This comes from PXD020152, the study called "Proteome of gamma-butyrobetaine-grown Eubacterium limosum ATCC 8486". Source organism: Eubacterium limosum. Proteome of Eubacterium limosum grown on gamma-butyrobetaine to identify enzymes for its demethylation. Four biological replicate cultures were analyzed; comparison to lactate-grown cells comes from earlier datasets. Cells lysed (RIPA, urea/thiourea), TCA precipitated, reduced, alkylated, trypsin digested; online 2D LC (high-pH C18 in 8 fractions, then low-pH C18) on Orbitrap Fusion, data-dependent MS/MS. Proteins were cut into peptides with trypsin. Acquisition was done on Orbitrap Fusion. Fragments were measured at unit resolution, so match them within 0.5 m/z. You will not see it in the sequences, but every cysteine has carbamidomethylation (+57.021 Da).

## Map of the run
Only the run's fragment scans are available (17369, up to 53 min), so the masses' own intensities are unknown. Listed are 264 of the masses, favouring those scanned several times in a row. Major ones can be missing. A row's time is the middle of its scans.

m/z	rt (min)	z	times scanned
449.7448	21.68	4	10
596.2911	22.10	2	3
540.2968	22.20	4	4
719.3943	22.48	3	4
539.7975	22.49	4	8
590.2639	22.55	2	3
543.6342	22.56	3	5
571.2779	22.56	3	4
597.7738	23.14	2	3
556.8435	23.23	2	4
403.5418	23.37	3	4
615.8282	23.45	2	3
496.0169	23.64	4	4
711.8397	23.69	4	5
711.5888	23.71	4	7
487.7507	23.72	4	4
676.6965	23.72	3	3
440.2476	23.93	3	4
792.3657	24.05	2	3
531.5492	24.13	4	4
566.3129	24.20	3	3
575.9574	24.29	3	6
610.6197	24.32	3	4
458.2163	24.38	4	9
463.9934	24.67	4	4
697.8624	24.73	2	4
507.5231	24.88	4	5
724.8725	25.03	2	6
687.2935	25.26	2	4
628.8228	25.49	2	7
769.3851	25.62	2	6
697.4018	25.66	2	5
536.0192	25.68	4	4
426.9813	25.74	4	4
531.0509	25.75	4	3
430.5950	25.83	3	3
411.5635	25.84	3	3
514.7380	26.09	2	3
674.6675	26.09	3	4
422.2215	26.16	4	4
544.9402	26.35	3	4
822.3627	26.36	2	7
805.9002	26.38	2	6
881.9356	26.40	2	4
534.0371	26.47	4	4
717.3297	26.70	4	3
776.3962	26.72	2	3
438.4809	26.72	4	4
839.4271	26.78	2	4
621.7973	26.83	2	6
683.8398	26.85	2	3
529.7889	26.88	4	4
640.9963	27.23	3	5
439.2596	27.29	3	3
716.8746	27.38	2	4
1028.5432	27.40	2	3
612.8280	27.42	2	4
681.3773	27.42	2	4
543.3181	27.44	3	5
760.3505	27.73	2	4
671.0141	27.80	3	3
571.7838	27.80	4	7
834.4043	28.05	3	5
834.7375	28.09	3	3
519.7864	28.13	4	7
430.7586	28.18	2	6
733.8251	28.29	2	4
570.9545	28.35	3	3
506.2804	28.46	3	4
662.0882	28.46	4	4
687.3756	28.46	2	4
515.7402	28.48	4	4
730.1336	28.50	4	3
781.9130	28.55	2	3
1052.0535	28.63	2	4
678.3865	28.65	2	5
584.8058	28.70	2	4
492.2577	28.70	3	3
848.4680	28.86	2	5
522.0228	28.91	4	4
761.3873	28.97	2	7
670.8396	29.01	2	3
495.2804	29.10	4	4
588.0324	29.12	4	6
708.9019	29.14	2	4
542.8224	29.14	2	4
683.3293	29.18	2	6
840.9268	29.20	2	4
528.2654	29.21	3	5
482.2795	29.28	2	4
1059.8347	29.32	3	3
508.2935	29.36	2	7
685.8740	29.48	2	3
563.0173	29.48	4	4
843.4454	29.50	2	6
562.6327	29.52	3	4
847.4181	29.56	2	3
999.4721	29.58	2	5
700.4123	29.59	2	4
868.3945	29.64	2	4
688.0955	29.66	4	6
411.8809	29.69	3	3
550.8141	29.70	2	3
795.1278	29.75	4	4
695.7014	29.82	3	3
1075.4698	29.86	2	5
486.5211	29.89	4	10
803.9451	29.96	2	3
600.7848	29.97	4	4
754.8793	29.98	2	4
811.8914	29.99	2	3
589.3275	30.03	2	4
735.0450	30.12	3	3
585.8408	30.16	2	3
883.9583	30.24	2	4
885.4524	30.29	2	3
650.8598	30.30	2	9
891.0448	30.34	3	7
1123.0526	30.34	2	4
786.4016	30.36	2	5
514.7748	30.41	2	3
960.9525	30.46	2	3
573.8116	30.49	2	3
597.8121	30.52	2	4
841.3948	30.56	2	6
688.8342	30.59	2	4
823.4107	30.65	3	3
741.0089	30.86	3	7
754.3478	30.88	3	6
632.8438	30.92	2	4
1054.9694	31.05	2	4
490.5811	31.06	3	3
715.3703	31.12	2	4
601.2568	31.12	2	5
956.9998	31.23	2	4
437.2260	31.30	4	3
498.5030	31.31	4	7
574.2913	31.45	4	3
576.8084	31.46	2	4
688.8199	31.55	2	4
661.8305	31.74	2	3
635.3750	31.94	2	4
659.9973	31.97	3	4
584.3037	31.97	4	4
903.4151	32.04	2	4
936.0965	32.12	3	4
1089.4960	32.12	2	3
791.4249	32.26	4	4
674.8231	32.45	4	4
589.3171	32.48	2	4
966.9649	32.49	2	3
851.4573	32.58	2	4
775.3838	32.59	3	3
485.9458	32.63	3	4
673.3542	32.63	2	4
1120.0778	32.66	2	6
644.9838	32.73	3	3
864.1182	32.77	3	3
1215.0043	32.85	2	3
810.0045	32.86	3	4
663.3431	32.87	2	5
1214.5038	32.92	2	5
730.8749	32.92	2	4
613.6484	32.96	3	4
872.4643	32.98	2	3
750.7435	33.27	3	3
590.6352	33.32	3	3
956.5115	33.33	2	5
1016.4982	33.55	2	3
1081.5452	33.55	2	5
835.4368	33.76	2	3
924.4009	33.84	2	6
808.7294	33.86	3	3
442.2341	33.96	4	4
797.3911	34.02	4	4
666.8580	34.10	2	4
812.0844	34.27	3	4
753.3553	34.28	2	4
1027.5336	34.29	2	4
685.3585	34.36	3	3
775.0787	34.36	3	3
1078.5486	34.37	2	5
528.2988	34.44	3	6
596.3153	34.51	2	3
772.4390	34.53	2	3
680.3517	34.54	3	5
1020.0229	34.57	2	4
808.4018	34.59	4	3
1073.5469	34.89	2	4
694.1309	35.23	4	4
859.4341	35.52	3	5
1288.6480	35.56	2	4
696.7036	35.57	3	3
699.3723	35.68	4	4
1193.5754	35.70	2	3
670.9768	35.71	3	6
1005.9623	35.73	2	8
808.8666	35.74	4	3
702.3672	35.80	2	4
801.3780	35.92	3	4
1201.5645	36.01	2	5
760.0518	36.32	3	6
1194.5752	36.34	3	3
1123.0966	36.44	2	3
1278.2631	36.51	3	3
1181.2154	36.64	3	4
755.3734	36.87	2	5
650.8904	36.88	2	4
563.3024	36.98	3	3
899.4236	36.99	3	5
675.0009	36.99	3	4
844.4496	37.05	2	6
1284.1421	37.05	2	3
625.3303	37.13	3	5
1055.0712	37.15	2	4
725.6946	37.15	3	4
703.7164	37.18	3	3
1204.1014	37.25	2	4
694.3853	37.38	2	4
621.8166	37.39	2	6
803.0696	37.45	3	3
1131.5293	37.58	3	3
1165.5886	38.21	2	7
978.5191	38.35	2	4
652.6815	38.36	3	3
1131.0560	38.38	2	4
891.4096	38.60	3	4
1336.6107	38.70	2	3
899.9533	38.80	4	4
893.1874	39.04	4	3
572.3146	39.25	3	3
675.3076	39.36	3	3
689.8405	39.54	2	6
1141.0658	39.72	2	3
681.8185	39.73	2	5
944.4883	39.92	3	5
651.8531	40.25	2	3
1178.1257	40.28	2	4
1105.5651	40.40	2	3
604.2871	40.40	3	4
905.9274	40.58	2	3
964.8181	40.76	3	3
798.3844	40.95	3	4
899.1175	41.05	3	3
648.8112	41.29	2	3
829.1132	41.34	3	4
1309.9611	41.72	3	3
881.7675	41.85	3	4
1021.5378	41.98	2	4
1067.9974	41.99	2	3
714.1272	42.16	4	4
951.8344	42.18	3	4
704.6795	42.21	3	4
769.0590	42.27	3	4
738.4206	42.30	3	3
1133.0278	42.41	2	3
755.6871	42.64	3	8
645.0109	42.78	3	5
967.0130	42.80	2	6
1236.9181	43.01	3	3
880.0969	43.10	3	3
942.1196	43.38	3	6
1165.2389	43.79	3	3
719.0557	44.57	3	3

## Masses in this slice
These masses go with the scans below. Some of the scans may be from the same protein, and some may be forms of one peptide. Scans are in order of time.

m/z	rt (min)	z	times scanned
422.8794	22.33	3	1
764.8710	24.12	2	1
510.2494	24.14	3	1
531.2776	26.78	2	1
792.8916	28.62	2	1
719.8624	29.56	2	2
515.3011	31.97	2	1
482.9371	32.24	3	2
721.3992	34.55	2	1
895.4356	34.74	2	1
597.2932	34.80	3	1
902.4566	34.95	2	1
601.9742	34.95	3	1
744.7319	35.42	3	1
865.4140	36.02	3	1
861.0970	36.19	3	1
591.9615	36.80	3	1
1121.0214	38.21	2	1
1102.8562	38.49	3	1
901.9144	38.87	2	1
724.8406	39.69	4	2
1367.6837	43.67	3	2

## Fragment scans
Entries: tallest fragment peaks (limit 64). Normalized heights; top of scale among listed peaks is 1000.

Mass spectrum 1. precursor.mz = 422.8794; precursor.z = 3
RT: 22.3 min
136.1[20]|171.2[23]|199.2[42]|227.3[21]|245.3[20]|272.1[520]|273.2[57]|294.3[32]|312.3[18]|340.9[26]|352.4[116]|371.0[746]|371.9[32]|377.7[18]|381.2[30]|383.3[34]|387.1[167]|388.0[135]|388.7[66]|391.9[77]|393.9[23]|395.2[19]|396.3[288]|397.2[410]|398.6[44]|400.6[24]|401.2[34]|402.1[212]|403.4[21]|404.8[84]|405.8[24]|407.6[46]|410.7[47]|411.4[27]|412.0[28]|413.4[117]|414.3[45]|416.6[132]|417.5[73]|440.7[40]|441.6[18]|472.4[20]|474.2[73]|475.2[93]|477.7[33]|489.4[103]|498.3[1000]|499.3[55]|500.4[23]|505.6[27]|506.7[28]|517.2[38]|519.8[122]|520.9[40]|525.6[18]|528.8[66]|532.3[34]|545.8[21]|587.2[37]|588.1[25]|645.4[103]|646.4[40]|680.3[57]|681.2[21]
Top candidate: HHEIYLSDPR - 0.99
Peak assignments: 136.1 = imm Y; 272.1 = y(2); 387.1 = y(3); 397.2 = b(6) 2+; 474.2 = y(4); 489.4 = b(8)-H2O 2+; 498.3 = b(8) 2+; 517.2 = b(4); 587.2 = y(5); 680.3 = b(5); 681.2 = b(5) isotope

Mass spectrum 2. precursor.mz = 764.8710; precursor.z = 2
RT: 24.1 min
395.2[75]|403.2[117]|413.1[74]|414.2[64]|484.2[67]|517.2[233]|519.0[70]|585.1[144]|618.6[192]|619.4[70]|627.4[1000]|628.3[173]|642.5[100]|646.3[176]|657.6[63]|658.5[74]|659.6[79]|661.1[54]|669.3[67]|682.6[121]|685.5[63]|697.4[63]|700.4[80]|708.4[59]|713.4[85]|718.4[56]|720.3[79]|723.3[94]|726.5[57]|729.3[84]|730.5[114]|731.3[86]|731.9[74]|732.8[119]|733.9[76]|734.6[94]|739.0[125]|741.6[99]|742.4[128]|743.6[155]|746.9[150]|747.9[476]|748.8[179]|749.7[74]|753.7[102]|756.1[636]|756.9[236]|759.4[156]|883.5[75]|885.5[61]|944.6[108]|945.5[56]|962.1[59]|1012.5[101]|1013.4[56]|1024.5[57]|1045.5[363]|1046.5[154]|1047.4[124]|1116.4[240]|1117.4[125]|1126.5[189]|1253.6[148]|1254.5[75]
Top candidate: FQHATGQLENPMR - 0.99
Peak assignments: 395.2 = b(3)-H2O; 403.2 = y(3); 413.1 = b(3); 484.2 = b(4); 517.2 = y(4); 627.4 = y(11) 2+; 646.3 = y(5); 756.1 = prec-H2O 2+; 759.4 = y(6); 883.5 = b(8); 1012.5 = b(9); 1013.4 = b(9) isotope; 1045.5 = y(9); 1046.5 = y(9) isotope; 1126.5 = b(10); 1253.6 = y(11); 1254.5 = y(11) isotope

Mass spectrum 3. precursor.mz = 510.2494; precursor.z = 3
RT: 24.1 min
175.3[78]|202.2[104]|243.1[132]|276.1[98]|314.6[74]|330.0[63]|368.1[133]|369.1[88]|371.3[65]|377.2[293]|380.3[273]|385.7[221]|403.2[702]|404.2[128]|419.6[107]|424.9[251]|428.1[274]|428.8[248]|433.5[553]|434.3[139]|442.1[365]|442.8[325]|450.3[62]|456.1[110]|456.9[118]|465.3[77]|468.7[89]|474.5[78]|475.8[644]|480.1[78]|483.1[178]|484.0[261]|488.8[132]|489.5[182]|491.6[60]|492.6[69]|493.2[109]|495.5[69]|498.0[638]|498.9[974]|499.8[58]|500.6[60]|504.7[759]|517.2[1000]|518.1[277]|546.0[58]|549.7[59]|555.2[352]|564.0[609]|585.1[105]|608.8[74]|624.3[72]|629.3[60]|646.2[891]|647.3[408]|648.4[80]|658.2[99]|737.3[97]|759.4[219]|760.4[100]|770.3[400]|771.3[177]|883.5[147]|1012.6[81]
Same neutral mass as scan 2, in a different charge state and at about the same time. Recurring here: scan 2's b(8), b(9), y(3), y(4), y(5) and y(6).
Top candidate: FQHATGQLENPMR - 0.99
Peak assignments: 202.2 = y(3) 2+; 243.1 = b(4) 2+; 276.1 = b(2); 371.3 = y(6)-H2O 2+; 380.3 = y(6) 2+; 385.7 = b(7) 2+; 403.2 = y(3); 404.2 = y(3) isotope; 442.1 = b(8) 2+; 498.0 = b(9)-H2O 2+; 517.2 = y(4); 518.1 = y(4) isotope; 549.7 = y(10)-H2O 2+; 564.0 = b(10) 2+; 585.1 = b(5); 624.3 = b(6)-H2O; 629.3 = y(5)-NH3; 646.2 = y(5); 647.3 = y(5) isotope; 759.4 = y(6); 760.4 = y(6) isotope; 770.3 = b(7); 771.3 = b(7) isotope; 883.5 = b(8); 1012.6 = b(9)

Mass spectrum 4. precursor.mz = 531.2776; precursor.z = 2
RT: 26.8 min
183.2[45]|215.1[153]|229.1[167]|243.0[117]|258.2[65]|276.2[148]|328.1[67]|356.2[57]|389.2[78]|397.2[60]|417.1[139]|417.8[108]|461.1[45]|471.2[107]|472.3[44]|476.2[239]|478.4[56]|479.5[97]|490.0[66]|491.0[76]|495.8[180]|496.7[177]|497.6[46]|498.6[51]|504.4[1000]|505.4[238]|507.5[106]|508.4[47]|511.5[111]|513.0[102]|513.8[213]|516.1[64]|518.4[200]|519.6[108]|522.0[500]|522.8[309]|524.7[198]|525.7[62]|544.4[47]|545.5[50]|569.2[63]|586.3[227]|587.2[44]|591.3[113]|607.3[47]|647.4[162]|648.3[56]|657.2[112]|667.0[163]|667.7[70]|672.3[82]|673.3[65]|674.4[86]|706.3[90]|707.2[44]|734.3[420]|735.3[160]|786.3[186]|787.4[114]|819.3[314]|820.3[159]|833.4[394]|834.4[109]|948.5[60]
Top candidate: LDVSEELTR - 0.99
Peak assignments: 229.1 = b(2); 258.2 = y(2)-H2O; 276.2 = y(2); 328.1 = b(3); 389.2 = y(3); 397.2 = b(4)-H2O; 518.4 = y(4); 522.0 = prec-H2O 2+; 647.4 = y(5); 648.3 = y(5) isotope; 673.3 = b(6); 734.3 = y(6); 735.3 = y(6) isotope; 786.3 = b(7); 787.4 = b(7) isotope; 833.4 = y(7); 834.4 = y(7) isotope; 948.5 = y(8)

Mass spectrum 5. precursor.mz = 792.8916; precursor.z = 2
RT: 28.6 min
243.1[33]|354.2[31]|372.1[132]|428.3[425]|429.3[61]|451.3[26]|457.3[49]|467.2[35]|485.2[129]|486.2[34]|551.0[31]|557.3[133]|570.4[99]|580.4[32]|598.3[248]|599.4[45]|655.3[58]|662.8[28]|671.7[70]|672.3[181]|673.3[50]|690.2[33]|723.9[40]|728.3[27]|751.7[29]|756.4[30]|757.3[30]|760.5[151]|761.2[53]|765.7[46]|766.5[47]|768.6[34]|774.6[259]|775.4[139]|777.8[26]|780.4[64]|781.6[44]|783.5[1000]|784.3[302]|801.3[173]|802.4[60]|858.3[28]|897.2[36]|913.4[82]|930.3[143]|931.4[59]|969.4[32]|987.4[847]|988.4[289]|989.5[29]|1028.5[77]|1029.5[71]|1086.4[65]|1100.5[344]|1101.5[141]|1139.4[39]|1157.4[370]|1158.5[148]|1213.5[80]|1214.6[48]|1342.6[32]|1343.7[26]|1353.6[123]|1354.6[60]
Top candidate: LEEILGEEDEPVGR - 0.99
Peak assignments: 243.1 = b(2); 354.2 = b(3)-H2O; 372.1 = b(3); 428.3 = y(4); 429.3 = y(4) isotope; 467.2 = b(4)-H2O; 485.2 = b(4); 486.2 = b(4) isotope; 557.3 = y(5); 570.4 = a(5); 580.4 = b(5)-H2O; 598.3 = b(5); 599.4 = b(5) isotope; 672.3 = y(6); 673.3 = y(6) isotope; 756.4 = a(7); 783.5 = prec-H2O 2+; 801.3 = y(7); 802.4 = y(7) isotope; 913.4 = b(8); 930.3 = y(8); 931.4 = y(8) isotope; 969.4 = y(9)-H2O; 987.4 = y(9); 988.4 = y(9) isotope; 1028.5 = b(9); 1100.5 = y(10); 1101.5 = y(10) isotope; 1139.4 = b(10)-H2O; 1157.4 = b(10); 1158.5 = b(10) isotope; 1213.5 = y(11); 1214.6 = y(11) isotope; 1342.6 = y(12); 1343.7 = y(12) isotope; 1353.6 = b(12); 1354.6 = b(12) isotope

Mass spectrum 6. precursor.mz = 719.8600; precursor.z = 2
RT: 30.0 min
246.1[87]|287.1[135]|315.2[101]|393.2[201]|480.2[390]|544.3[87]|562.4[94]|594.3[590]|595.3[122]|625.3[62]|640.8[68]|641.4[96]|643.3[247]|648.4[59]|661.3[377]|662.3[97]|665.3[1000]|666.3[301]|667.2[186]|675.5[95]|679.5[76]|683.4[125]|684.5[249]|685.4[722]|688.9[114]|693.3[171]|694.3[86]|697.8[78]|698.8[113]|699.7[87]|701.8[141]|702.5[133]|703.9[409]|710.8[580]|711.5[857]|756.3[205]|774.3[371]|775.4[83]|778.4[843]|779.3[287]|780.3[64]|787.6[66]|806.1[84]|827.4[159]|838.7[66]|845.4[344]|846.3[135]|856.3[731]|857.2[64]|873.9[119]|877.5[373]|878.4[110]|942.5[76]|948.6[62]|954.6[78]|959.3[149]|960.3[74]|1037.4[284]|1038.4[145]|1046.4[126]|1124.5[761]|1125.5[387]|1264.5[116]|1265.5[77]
Top candidate: ASGVSCVIANSFAR - 0.99
Peak assignments: 246.1 = y(2); 287.1 = a(4); 315.2 = b(4); 393.2 = y(3); 480.2 = y(4); 544.3 = b(6)-H2O; 594.3 = y(5); 595.3 = y(5) isotope; 640.8 = y(12) 2+; 643.3 = b(7)-H2O; 648.4 = y(6)-NH3; 661.3 = b(7); 662.3 = b(7) isotope; 665.3 = y(6); 666.3 = y(6) isotope; 675.5 = y(13)-H2O 2+; 684.5 = y(13) 2+; 710.8 = prec-H2O 2+; 756.3 = b(8)-H2O; 774.3 = b(8); 775.4 = b(8) isotope; 778.4 = y(7); 779.3 = y(7) isotope; 827.4 = b(9)-H2O; 845.4 = b(9); 846.3 = b(9) isotope; 877.5 = y(8); 878.4 = y(8) isotope; 942.5 = b(10)-NH3; 959.3 = b(10); 960.3 = b(10) isotope; 1037.4 = y(9); 1038.4 = y(9) isotope; 1046.4 = b(11); 1124.5 = y(10); 1125.5 = y(10) isotope; 1264.5 = b(13); 1265.5 = b(13) isotope

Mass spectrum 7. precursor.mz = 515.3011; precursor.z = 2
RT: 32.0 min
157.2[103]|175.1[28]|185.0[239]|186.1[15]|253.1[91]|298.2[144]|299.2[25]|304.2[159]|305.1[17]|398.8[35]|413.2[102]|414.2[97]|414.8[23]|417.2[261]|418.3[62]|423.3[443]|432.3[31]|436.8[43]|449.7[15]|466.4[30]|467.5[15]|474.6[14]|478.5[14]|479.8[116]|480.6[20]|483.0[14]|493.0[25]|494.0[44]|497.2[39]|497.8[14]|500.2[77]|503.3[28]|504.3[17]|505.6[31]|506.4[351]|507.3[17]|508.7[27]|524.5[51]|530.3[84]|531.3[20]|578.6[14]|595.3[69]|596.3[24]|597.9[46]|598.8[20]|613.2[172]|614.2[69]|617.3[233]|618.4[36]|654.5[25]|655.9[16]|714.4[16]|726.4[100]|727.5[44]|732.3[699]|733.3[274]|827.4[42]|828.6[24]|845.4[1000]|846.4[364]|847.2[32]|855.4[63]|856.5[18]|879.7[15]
Top candidate: ALIDSLIER - 0.99
Peak assignments: 157.2 = a(2); 175.1 = y(1); 185.0 = b(2); 298.2 = b(3); 304.2 = y(2); 413.2 = b(4); 417.2 = y(3); 418.3 = y(3) isotope; 423.3 = y(7) 2+; 479.8 = y(8) 2+; 500.2 = b(5); 506.4 = prec-H2O 2+; 530.3 = y(4); 531.3 = y(4) isotope; 595.3 = b(6)-H2O; 596.3 = b(6)-H2O isotope; 613.2 = b(6); 614.2 = b(6) isotope; 617.3 = y(5); 618.4 = y(5) isotope; 726.4 = b(7); 727.5 = b(7) isotope; 732.3 = y(6); 733.3 = y(6) isotope; 845.4 = y(7); 846.4 = y(7) isotope; 855.4 = b(8); 856.5 = b(8) isotope

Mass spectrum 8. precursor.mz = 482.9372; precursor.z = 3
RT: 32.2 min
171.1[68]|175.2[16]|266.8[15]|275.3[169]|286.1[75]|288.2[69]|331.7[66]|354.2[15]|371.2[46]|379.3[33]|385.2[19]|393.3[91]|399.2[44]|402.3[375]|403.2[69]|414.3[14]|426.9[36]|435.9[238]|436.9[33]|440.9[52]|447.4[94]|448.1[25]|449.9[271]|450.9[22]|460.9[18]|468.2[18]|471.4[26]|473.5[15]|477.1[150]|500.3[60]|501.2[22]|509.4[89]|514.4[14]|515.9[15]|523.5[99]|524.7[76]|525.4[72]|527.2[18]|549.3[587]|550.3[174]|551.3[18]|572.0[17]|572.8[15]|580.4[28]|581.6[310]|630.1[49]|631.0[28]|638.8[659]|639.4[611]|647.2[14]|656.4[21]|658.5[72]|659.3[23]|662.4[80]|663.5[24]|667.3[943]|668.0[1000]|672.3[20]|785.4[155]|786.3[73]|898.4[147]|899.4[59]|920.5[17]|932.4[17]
Top candidate: LGDLKEELFNLR - 0.99
Peak assignments: 171.1 = b(2); 275.3 = y(4) 2+; 286.1 = b(3); 288.2 = y(2); 331.7 = y(5) 2+; 371.2 = a(4); 393.3 = b(7) 2+; 399.2 = b(4); 402.3 = y(3); 403.2 = y(3) isotope; 449.9 = b(8) 2+; 477.1 = prec-H2O 3+; 509.4 = b(5)-H2O; 523.5 = b(9) 2+; 549.3 = y(4); 550.3 = y(4) isotope; 580.4 = b(10) 2+; 581.6 = y(9) 2+; 638.8 = y(10) 2+; 656.4 = b(6); 662.4 = y(5); 663.5 = y(5) isotope; 667.3 = y(11) 2+; 785.4 = b(7); 786.3 = b(7) isotope; 898.4 = b(8); 899.4 = b(8) isotope; 920.5 = y(7)

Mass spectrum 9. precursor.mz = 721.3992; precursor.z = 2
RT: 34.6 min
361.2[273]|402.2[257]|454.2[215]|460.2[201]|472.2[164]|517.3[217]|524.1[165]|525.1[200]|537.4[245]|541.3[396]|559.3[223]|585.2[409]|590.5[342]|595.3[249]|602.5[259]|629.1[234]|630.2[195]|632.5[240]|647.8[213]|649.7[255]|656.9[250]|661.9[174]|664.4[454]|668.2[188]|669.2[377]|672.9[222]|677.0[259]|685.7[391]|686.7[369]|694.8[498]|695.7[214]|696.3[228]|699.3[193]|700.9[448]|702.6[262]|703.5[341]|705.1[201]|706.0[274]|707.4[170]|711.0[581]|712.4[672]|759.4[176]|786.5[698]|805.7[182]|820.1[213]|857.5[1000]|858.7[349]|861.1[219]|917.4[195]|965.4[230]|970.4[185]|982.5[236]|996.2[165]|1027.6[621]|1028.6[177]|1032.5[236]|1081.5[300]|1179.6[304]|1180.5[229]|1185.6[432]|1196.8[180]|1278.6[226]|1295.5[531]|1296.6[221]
Top candidate: AN[Deamidated]DIGIANLVVDVK - 0.90
Peak assignments: 361.2 = y(3); 454.2 = b(5)-H2O; 460.2 = y(4); 472.2 = b(5); 559.3 = y(5); 585.2 = b(6); 685.7 = y(13) 2+; 712.4 = prec-H2O 2+; 786.5 = y(7); 857.5 = y(8); 965.4 = b(10)-NH3; 970.4 = y(9); 982.5 = b(10); 1027.6 = y(10); 1028.6 = y(10) isotope; 1081.5 = b(11); 1179.6 = b(12)-NH3; 1180.5 = b(12)-NH3 isotope; 1278.6 = b(13)-NH3

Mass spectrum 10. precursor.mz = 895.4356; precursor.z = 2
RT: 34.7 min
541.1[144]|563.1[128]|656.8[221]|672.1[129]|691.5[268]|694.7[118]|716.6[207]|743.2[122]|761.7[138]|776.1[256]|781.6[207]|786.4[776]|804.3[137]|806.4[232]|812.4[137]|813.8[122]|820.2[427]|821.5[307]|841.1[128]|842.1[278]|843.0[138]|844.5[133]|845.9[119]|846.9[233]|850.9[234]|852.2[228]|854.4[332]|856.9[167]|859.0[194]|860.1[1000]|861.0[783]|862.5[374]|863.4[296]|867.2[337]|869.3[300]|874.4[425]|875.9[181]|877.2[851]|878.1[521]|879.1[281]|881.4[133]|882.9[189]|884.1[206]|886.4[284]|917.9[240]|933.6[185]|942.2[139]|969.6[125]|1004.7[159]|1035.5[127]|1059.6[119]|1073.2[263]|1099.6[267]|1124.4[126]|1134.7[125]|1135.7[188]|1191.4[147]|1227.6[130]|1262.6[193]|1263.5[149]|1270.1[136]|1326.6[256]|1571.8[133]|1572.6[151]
Top candidate: M[Oxidation]APVLEEALEQVDSSR - 0.99
Peak assignments: 786.4 = b(7); 820.2 = y(7); 886.4 = prec-H2O 2+; 933.6 = y(8); 1099.6 = b(10); 1227.6 = b(11); 1262.6 = y(11); 1263.5 = y(11) isotope; 1326.6 = b(12); 1571.8 = y(14); 1572.6 = y(14) isotope

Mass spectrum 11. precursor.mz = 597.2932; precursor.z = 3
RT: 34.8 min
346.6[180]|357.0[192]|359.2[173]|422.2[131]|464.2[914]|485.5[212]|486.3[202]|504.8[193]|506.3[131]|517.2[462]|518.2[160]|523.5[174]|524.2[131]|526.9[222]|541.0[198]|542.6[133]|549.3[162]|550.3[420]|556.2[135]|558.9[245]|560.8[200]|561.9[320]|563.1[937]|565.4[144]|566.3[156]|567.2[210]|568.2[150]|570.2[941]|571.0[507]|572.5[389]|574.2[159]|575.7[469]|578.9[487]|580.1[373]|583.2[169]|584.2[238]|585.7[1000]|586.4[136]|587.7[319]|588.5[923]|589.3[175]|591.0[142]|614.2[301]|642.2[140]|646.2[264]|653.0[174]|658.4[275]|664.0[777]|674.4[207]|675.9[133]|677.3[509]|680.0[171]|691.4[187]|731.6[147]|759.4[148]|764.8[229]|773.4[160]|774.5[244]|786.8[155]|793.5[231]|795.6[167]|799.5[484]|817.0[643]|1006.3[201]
Top candidate: M[Oxidation]APVLEEALEQVDSSR - 0.90
Peak assignments: 464.2 = y(4); 550.3 = b(10) 2+; 563.1 = y(5); 567.2 = y(10) 2+; 614.2 = b(11) 2+; 664.0 = b(12) 2+; 691.4 = y(6); 764.8 = b(14) 2+; 799.5 = b(15)-H2O 2+

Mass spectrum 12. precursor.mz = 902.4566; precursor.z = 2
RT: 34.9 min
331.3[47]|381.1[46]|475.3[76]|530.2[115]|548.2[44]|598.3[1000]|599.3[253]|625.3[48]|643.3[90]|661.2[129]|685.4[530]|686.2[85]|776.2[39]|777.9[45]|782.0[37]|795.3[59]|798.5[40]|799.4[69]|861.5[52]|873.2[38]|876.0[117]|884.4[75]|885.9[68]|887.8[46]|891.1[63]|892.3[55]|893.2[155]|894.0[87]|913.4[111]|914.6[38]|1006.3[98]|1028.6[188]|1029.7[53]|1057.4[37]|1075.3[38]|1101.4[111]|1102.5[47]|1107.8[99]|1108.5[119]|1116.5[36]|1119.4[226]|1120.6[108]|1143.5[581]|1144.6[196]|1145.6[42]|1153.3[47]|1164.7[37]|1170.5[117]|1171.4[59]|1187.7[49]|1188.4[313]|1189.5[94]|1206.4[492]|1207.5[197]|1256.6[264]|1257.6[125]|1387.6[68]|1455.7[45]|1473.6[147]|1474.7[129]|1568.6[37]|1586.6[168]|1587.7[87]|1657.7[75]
Top candidate: TLDSMIDDDLSPGLIAK - 0.99
Peak assignments: 331.3 = y(3); 530.2 = b(5)-H2O; 548.2 = b(5); 598.3 = y(6); 599.3 = y(6) isotope; 643.3 = b(6)-H2O; 661.2 = b(6); 685.4 = y(7); 686.2 = y(7) isotope; 776.2 = b(7); 795.3 = y(15) 2+; 798.5 = y(8); 873.2 = b(8)-H2O; 893.2 = prec-H2O 2+; 913.4 = y(9); 914.6 = y(9) isotope; 1006.3 = b(9); 1028.6 = y(10); 1029.7 = y(10) isotope; 1101.4 = b(10)-H2O; 1102.5 = b(10)-H2O isotope; 1119.4 = b(10); 1143.5 = y(11); 1144.6 = y(11) isotope; 1188.4 = b(11)-H2O; 1189.5 = b(11)-H2O isotope; 1206.4 = b(11); 1207.5 = b(11) isotope; 1256.6 = y(12); 1257.6 = y(12) isotope; 1387.6 = y(13); 1455.7 = b(14)-H2O; 1473.6 = b(14); 1568.6 = b(15)-H2O; 1586.6 = b(15); 1587.7 = b(15) isotope; 1657.7 = b(16)

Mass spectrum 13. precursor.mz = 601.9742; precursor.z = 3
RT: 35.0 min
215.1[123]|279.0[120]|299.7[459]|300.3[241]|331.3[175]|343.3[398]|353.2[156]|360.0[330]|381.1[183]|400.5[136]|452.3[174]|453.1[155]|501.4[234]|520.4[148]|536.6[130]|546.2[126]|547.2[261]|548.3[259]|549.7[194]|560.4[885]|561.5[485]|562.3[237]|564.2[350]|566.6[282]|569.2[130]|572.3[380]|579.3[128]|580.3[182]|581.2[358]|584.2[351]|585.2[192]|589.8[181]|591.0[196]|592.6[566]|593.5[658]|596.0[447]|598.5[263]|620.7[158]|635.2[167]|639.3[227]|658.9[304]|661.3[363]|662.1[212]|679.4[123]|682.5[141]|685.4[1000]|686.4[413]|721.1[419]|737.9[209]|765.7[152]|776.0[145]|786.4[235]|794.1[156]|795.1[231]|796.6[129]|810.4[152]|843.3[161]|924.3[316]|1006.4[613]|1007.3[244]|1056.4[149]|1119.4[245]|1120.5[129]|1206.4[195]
The same neutral mass as scan 12, in a different charge state and at about the same time. Shared peaks include scan 12's b(6), b(9), b(10), b(11), y(3), y(6) and y(7).
Top candidate: TLDSMIDDDLSPGLIAK - 0.99
Peak assignments: 215.1 = b(2); 299.7 = y(6) 2+; 331.3 = y(3); 343.3 = y(7) 2+; 501.4 = y(5); 560.4 = b(10) 2+; 572.3 = y(11) 2+; 580.3 = y(6)-H2O; 596.0 = prec-H2O 3+; 598.5 = y(6); 661.3 = b(6); 685.4 = y(7); 686.4 = y(7) isotope; 794.1 = b(15) 2+; 1006.4 = b(9); 1007.3 = b(9) isotope; 1119.4 = b(10); 1120.5 = b(10) isotope; 1206.4 = b(11)

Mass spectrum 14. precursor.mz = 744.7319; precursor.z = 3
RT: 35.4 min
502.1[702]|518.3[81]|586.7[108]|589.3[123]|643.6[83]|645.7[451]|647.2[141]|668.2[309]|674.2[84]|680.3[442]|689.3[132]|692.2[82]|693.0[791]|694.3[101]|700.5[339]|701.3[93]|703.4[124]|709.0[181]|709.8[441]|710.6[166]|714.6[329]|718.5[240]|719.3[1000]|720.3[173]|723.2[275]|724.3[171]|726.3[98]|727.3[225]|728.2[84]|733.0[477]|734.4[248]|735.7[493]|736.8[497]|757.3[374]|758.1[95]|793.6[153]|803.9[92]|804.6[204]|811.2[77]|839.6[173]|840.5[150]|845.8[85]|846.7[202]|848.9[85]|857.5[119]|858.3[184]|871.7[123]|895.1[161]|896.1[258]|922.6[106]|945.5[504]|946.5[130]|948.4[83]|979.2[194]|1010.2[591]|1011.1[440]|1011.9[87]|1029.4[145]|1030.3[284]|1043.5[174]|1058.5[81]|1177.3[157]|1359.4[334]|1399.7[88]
Against scan 4, the neutral mass is about 1170.63 Da heavier. Recurring here: scan 4's y(4), y(5), y(6) and y(8). Moved by the same mass: scan 4's b(2) to 1399.7 (b(13) here).
Top candidate: VLTEVAIMADKLDVSEELTR - 0.99
Peak assignments: 518.3 = y(4); 586.7 = b(11) 2+ or y(10)-H2O 2+; 647.2 = y(5); 674.2 = y(18) 3+; 700.5 = b(13) 2+; 726.3 = b(7); 734.4 = y(6); 793.6 = b(15) 2+; 845.8 = y(15) 2+; 857.5 = b(8); 858.3 = b(16) 2+; 922.6 = b(17) 2+; 948.4 = y(8); 979.2 = b(18) 2+; 1029.4 = b(19) 2+; 1043.5 = b(10); 1399.7 = b(13)

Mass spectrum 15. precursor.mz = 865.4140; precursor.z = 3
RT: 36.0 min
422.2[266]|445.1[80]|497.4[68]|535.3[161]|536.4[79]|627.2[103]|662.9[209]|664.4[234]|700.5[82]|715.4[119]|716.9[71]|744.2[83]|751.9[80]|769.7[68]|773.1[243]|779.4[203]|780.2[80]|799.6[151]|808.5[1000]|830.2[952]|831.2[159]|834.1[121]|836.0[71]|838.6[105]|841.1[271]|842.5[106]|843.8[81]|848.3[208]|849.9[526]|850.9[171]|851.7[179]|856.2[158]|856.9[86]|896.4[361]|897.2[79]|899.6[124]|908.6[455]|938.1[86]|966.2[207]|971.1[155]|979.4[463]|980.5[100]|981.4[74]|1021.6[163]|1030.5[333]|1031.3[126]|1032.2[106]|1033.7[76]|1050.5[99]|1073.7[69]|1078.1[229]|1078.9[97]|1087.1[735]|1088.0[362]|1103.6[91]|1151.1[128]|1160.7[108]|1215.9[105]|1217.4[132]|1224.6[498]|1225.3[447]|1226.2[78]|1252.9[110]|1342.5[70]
Top candidate: IRPADDIDPDSFSDAISDEIFQK - 0.99
Peak assignments: 422.2 = y(3); 497.4 = b(9) 2+; 535.3 = y(4); 627.2 = y(11) 2+; 662.9 = b(12)-H2O 2+; 664.4 = y(5); 700.5 = y(12) 2+; 715.4 = b(13) 2+; 744.2 = y(13) 2+; 773.1 = b(14) 2+; 779.4 = y(6); 808.5 = b(15) 2+; 848.3 = y(7)-H2O; 849.9 = y(15) 2+; 896.4 = b(8); 897.2 = b(8) isotope; 899.6 = b(17)-H2O 2+; 908.6 = b(17) 2+; 966.2 = b(18) 2+; 979.4 = y(8); 980.5 = y(8) isotope; 1021.6 = y(18) 2+ or b(19)-H2O 2+; 1030.5 = b(19) 2+; 1050.5 = y(9); 1078.1 = b(20)-H2O 2+; 1078.9 = y(19) 2+; 1087.1 = b(20) 2+; 1160.7 = b(21) 2+; 1224.6 = b(22) 2+; 1342.5 = b(12)

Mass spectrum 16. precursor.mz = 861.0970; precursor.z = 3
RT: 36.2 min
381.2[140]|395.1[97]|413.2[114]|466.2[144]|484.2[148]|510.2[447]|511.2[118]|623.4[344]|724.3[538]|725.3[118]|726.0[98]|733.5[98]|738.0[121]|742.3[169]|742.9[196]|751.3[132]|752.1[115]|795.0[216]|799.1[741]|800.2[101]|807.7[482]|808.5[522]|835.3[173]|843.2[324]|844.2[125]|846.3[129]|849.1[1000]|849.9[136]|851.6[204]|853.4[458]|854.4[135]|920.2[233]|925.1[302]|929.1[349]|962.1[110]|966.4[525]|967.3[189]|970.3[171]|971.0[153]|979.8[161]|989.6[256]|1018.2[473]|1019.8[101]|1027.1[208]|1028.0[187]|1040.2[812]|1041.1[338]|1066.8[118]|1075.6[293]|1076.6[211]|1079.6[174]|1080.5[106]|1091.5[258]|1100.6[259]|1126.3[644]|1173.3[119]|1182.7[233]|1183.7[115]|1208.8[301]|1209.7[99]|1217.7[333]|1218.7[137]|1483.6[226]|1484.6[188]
Top candidate: ESLTATEFINHEEILETLEYAK selected as M+1 - 0.99
Peak assignments: 381.2 = y(3); 413.2 = b(4)-H2O; 484.2 = b(5)-H2O; 510.2 = y(4); 511.2 = y(4) isotope; 623.4 = y(5); 724.3 = y(6); 725.3 = y(6) isotope; 738.0 = y(12) 2+; 742.3 = b(13)-H2O 2+; 751.3 = b(13) 2+ or y(19) 3+; 795.0 = y(13) 2+; 799.1 = b(14)-H2O 2+; 807.7 = b(14) 2+; 851.6 = y(14) 2+; 853.4 = y(7); 854.4 = y(7) isotope; 920.2 = b(16)-H2O 2+; 925.1 = y(15) 2+; 929.1 = b(16) 2+; 966.4 = y(8); 967.3 = y(8) isotope; 979.8 = b(17) 2+; 989.6 = y(16) 2+; 1027.1 = b(18)-H2O 2+; 1040.2 = y(17) 2+; 1075.6 = y(18) 2+; 1079.6 = y(9); 1080.5 = y(9) isotope; 1091.5 = b(19)-H2O 2+; 1100.6 = b(19) 2+; 1126.3 = y(19) 2+; 1182.7 = y(20) 2+; 1208.8 = y(10) or b(21)-H2O 2+; 1217.7 = b(21) 2+; 1483.6 = b(13)-H2O; 1484.6 = b(13)-H2O isotope

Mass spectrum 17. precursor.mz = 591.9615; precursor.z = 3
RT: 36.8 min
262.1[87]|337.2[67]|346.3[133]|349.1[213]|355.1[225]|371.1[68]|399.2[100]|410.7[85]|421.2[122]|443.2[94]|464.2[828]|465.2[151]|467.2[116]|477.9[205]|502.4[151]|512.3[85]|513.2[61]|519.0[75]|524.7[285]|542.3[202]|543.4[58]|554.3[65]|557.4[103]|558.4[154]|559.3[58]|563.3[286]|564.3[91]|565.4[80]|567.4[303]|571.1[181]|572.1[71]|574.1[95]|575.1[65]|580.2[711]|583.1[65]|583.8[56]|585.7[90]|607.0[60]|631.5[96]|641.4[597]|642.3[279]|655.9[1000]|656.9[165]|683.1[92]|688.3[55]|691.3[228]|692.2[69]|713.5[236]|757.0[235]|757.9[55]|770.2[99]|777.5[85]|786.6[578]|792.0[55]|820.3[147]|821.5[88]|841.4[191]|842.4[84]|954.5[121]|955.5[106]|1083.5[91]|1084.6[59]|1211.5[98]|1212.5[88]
Relative to scan 10, this peptide measures about 15.99 Da lighter. The peaks in common include scan 10's y(7). Shifted by that mass: that scan's b(7) to 770.2, b(10) to 1083.5, b(11) to 1211.5.
Top candidate: MAPVLEEALEQVDSSR - 0.99
Peak assignments: 262.1 = y(2); 346.3 = y(6) 2+; 349.1 = y(3); 371.1 = a(4); 399.2 = b(4); 410.7 = y(7) 2+; 421.2 = b(8) 2+; 464.2 = y(4); 465.2 = y(4) isotope; 467.2 = y(8) 2+; 477.9 = b(9) 2+; 512.3 = b(5); 542.3 = b(10) 2+; 558.4 = y(10)-H2O 2+; 563.3 = y(5); 564.3 = y(5) isotope; 567.4 = y(10) 2+; 641.4 = b(6); 642.3 = b(6) isotope; 655.9 = b(12) 2+; 688.3 = y(12) 2+; 691.3 = y(6); 692.2 = y(6) isotope; 713.5 = b(13) 2+; 757.0 = b(14) 2+; 770.2 = b(7); 777.5 = y(14)-H2O 2+; 786.6 = y(14) 2+; 820.3 = y(7); 821.5 = y(7) isotope; 841.4 = b(8); 842.4 = b(8) isotope; 954.5 = b(9); 1083.5 = b(10); 1084.6 = b(10) isotope; 1211.5 = b(11); 1212.5 = b(11) isotope

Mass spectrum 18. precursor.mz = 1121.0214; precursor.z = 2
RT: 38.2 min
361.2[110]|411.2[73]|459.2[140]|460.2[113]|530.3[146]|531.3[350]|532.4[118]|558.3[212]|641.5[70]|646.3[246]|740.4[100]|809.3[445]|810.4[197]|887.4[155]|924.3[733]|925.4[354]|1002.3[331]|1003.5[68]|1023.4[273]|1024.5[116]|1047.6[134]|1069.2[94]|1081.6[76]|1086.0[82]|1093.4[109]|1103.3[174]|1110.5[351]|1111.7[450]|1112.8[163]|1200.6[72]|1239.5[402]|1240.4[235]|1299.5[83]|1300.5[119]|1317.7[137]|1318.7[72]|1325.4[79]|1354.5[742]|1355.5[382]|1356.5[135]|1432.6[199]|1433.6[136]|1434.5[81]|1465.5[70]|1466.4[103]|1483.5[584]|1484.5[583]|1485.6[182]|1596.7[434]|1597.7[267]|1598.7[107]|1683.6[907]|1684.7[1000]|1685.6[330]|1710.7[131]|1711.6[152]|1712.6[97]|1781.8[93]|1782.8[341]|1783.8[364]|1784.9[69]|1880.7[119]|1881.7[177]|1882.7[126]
Top candidate: FPDVVSLEDESVDYDAVWR - 0.99
Peak assignments: 361.2 = y(2); 459.2 = b(4); 460.2 = y(3); 530.3 = a(5); 531.3 = y(4); 532.4 = y(4) isotope; 558.3 = b(5); 646.3 = y(5); 740.4 = b(7)-H2O; 809.3 = y(6); 810.4 = y(6) isotope; 887.4 = b(8); 924.3 = y(7); 925.4 = y(7) isotope; 1002.3 = b(9); 1023.4 = y(8); 1024.5 = y(8) isotope; 1047.6 = y(18) 2+; 1093.4 = y(9)-NH3; 1110.5 = y(9); 1111.7 = prec-H2O 2+; 1200.6 = b(11)-H2O; 1239.5 = y(10); 1240.4 = y(10) isotope; 1299.5 = b(12)-H2O; 1317.7 = b(12); 1318.7 = b(12) isotope; 1354.5 = y(11); 1355.5 = y(11) isotope; 1432.6 = b(13); 1433.6 = b(13) isotope; 1465.5 = y(12)-H2O; 1483.5 = y(12); 1484.5 = y(12) isotope; 1596.7 = y(13); 1597.7 = y(13) isotope; 1683.6 = y(14); 1684.7 = y(14) isotope; 1710.7 = b(15); 1711.6 = b(15) isotope; 1781.8 = b(16); 1782.8 = y(15); 1783.8 = y(15) isotope; 1880.7 = b(17); 1881.7 = y(16); 1882.7 = y(16) isotope

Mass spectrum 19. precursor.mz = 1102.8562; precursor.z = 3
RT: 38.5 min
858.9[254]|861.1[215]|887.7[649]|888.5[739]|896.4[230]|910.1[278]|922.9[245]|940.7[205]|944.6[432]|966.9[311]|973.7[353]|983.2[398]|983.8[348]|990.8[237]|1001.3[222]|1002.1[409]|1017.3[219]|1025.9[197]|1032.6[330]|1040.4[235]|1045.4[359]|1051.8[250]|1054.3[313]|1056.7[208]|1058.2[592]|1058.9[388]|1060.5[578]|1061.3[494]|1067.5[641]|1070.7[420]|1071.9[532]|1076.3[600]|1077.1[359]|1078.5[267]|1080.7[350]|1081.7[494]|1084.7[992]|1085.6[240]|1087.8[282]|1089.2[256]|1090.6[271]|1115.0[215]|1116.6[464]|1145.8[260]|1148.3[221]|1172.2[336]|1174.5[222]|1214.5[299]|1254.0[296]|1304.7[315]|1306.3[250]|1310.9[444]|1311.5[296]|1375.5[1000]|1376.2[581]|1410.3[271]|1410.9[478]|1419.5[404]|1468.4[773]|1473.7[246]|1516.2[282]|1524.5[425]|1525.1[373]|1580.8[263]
Top candidate: unknown

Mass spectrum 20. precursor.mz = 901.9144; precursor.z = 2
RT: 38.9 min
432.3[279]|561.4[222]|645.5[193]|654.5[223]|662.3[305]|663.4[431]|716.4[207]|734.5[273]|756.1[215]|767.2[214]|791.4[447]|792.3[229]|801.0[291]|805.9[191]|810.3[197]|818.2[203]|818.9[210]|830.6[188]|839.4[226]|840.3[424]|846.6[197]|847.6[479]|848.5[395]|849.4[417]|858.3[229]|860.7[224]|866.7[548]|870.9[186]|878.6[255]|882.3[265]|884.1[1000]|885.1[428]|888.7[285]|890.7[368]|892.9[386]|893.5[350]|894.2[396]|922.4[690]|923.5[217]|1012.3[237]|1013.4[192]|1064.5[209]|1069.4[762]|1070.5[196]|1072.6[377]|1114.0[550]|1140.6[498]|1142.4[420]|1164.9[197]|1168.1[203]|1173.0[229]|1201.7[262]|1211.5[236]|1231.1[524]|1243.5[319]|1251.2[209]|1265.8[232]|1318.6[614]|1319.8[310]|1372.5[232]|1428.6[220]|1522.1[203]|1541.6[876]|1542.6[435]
Top candidate: SFDELAAFMETEGLSR - 0.99
Peak assignments: 432.3 = y(4); 561.4 = y(5); 662.3 = y(6); 716.4 = b(7)-H2O; 734.5 = b(7); 791.4 = y(7); 792.3 = y(7) isotope; 858.3 = y(15) 2+; 892.9 = prec-H2O 2+; 922.4 = y(8); 923.5 = y(8) isotope; 1012.3 = b(9); 1013.4 = b(9) isotope; 1069.4 = y(9); 1070.5 = y(9) isotope; 1140.6 = y(10); 1211.5 = y(11); 1428.6 = b(13); 1541.6 = b(14); 1542.6 = b(14) isotope

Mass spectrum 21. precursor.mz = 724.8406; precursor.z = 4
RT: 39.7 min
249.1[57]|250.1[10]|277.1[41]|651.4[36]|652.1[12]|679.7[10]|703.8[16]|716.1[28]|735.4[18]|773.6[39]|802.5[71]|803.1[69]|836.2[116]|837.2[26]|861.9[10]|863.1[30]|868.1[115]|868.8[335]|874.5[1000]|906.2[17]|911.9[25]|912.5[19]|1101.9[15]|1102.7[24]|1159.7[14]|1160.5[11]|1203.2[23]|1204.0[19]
Top candidate: YLNTSDPLELAEHCMEDIDKDFIK - 0.90
Peak assignments: 249.1 = a(2); 277.1 = b(2); 773.6 = y(19) 3+; 802.5 = y(20) 3+; 836.2 = y(21) 3+; 874.5 = y(22) 3+; 1203.2 = y(20) 2+

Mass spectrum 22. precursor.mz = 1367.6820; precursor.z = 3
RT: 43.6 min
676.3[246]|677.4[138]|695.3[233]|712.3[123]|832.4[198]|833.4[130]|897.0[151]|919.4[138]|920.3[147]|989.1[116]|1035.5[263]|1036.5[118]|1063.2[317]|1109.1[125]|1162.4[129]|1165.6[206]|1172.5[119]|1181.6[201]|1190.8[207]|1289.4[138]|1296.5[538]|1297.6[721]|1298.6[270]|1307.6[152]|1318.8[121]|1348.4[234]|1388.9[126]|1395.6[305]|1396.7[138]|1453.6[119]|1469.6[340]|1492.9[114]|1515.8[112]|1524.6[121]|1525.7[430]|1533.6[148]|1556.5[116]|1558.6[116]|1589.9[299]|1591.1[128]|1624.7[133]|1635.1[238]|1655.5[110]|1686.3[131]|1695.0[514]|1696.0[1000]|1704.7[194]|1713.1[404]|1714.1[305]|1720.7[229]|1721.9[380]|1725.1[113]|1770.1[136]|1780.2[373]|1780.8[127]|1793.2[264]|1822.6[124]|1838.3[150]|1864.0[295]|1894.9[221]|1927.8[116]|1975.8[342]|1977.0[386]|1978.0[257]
Top candidate: N[Deamidated]SINIGLPILECPEAVAAIEAGDEVEVDFDSGVITDVTK - 0.50; alternatively NSIN[Deamidated]IGLPILECPEAVAAIEAGDEVEVDFDSGVITDVTK - 0.25; alternatively none of these - 0.25
Localization is not certain.
Peak assignments (best match): 676.3 = y(6); 677.4 = y(6) isotope; 695.3 = b(7)-H2O; 832.4 = y(8); 833.4 = y(8) isotope; 919.4 = y(9); 989.1 = b(19) 2+; 1063.2 = y(20) 2+; 1165.6 = b(11); 1181.6 = y(11); 1190.8 = y(23) 2+; 1289.4 = b(25) 2+; 1296.5 = y(12); 1307.6 = b(12)-H2O; 1388.9 = y(27) 2+; 1395.6 = y(13); 1396.7 = y(13) isotope; 1524.6 = y(14); 1533.6 = y(29) 2+ or b(14)-H2O; 1589.9 = y(30) 2+; 1635.1 = b(31) 2+; 1695.0 = y(32) 2+; 1713.1 = b(33) 2+; 1721.9 = b(16); 1770.1 = b(34) 2+; 1780.2 = y(34) 2+; 1864.0 = b(18); 1927.8 = b(37) 2+

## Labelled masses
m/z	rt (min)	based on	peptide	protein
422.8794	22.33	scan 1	HHEIYLSDPR	Transcriptional regulator (A0AAC9W1T5)
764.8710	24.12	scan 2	FQHATGQLENPMR	rpmC
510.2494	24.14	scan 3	FQHATGQLENPMR	rpmC
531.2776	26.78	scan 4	LDVSEELTR	YicC family protein (A0AAC9QUG9)
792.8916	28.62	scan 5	LEEILGEEDEPVGR	YicC family protein (A0AAC9QUG9)
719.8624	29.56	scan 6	ASGVSCVIANSFAR	leuD
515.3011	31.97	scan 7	ALIDSLIER	[FeFe] hydrogenase H-cluster radical SAM maturase HydG (A0AAC9QUA7)
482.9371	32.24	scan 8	LGDLKEELFNLR	rpmC
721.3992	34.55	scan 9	AN[Deamidated]DIGIANLVVDVK	YicC family protein (A0AAC9QUG9)
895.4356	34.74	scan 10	M[Oxidation]APVLEEALEQVDSSR	YicC family protein (A0AAC9QUG9)
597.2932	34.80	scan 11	M[Oxidation]APVLEEALEQVDSSR	YicC family protein (A0AAC9QUG9)
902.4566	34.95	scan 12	TLDSMIDDDLSPGLIAK	YicC family protein (A0AAC9QUG9)
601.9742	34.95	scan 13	TLDSMIDDDLSPGLIAK	YicC family protein (A0AAC9QUG9)
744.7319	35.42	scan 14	VLTEVAIMADKLDVSEELTR	YicC family protein (A0AAC9QUG9)
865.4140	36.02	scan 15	IRPADDIDPDSFSDAISDEIFQK	[FeFe] hydrogenase H-cluster radical SAM maturase HydG (A0AAC9QUA7)
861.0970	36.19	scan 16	ESLTATEFINHEEILETLEYAK selected as M+1	[FeFe] hydrogenase H-cluster radical SAM maturase HydG (A0AAC9QUA7)
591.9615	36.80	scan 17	MAPVLEEALEQVDSSR	YicC family protein (A0AAC9QUG9)
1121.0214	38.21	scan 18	FPDVVSLEDESVDYDAVWR	YicC family protein (A0AAC9QUG9)
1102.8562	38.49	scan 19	unlabelled	-
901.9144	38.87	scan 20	SFDELAAFMETEGLSR	Transcriptional regulator (A0AAC9W1T5)
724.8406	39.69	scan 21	YLNTSDPLELAEHCMEDIDKDFIK	leuD
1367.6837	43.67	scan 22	N[Deamidated]SINIGLPILECPEAVAAIEAGDEVEVDFDSGVITDVTK (only a guess)	leuD, if the peptide is right

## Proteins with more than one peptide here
- Scans 1 and 20: 2 peptides of Transcriptional regulator (B2M23_01970, A0AAC9W1T5). These scans cover residues 156-171 and 179-188 of its 203 residues.
- Scans 2, 3 and 8: 2 peptides of Large ribosomal subunit protein uL29 (rpmC, A0AAC9QT62). These scans cover residues 18-42 of its 67 residues.
- Scans 4, 5, 9, 10, 11, 12, 13, 14, 17 and 18: 7 peptides of YicC family protein (B2M23_10000, A0AAC9QUG9). These scans cover residues 96-131, 133-148, 206-225, 233-246 and 266-279 of its 293 residues.
- Scans 6 and 21: 2 peptides of 3-isopropylmalate dehydratase small subunit (leuD, A0AAC9QXT5). These scans cover residues 24-47 and 76-89 of its 163 residues. Scan 22 may belong here too.
- Scans 7, 15 and 16: 3 peptides of [FeFe] hydrogenase H-cluster radical SAM maturase HydG (B2M23_09770, A0AAC9QUA7). These scans cover residues 5-26, 33-41 and 279-301 of its 472 residues.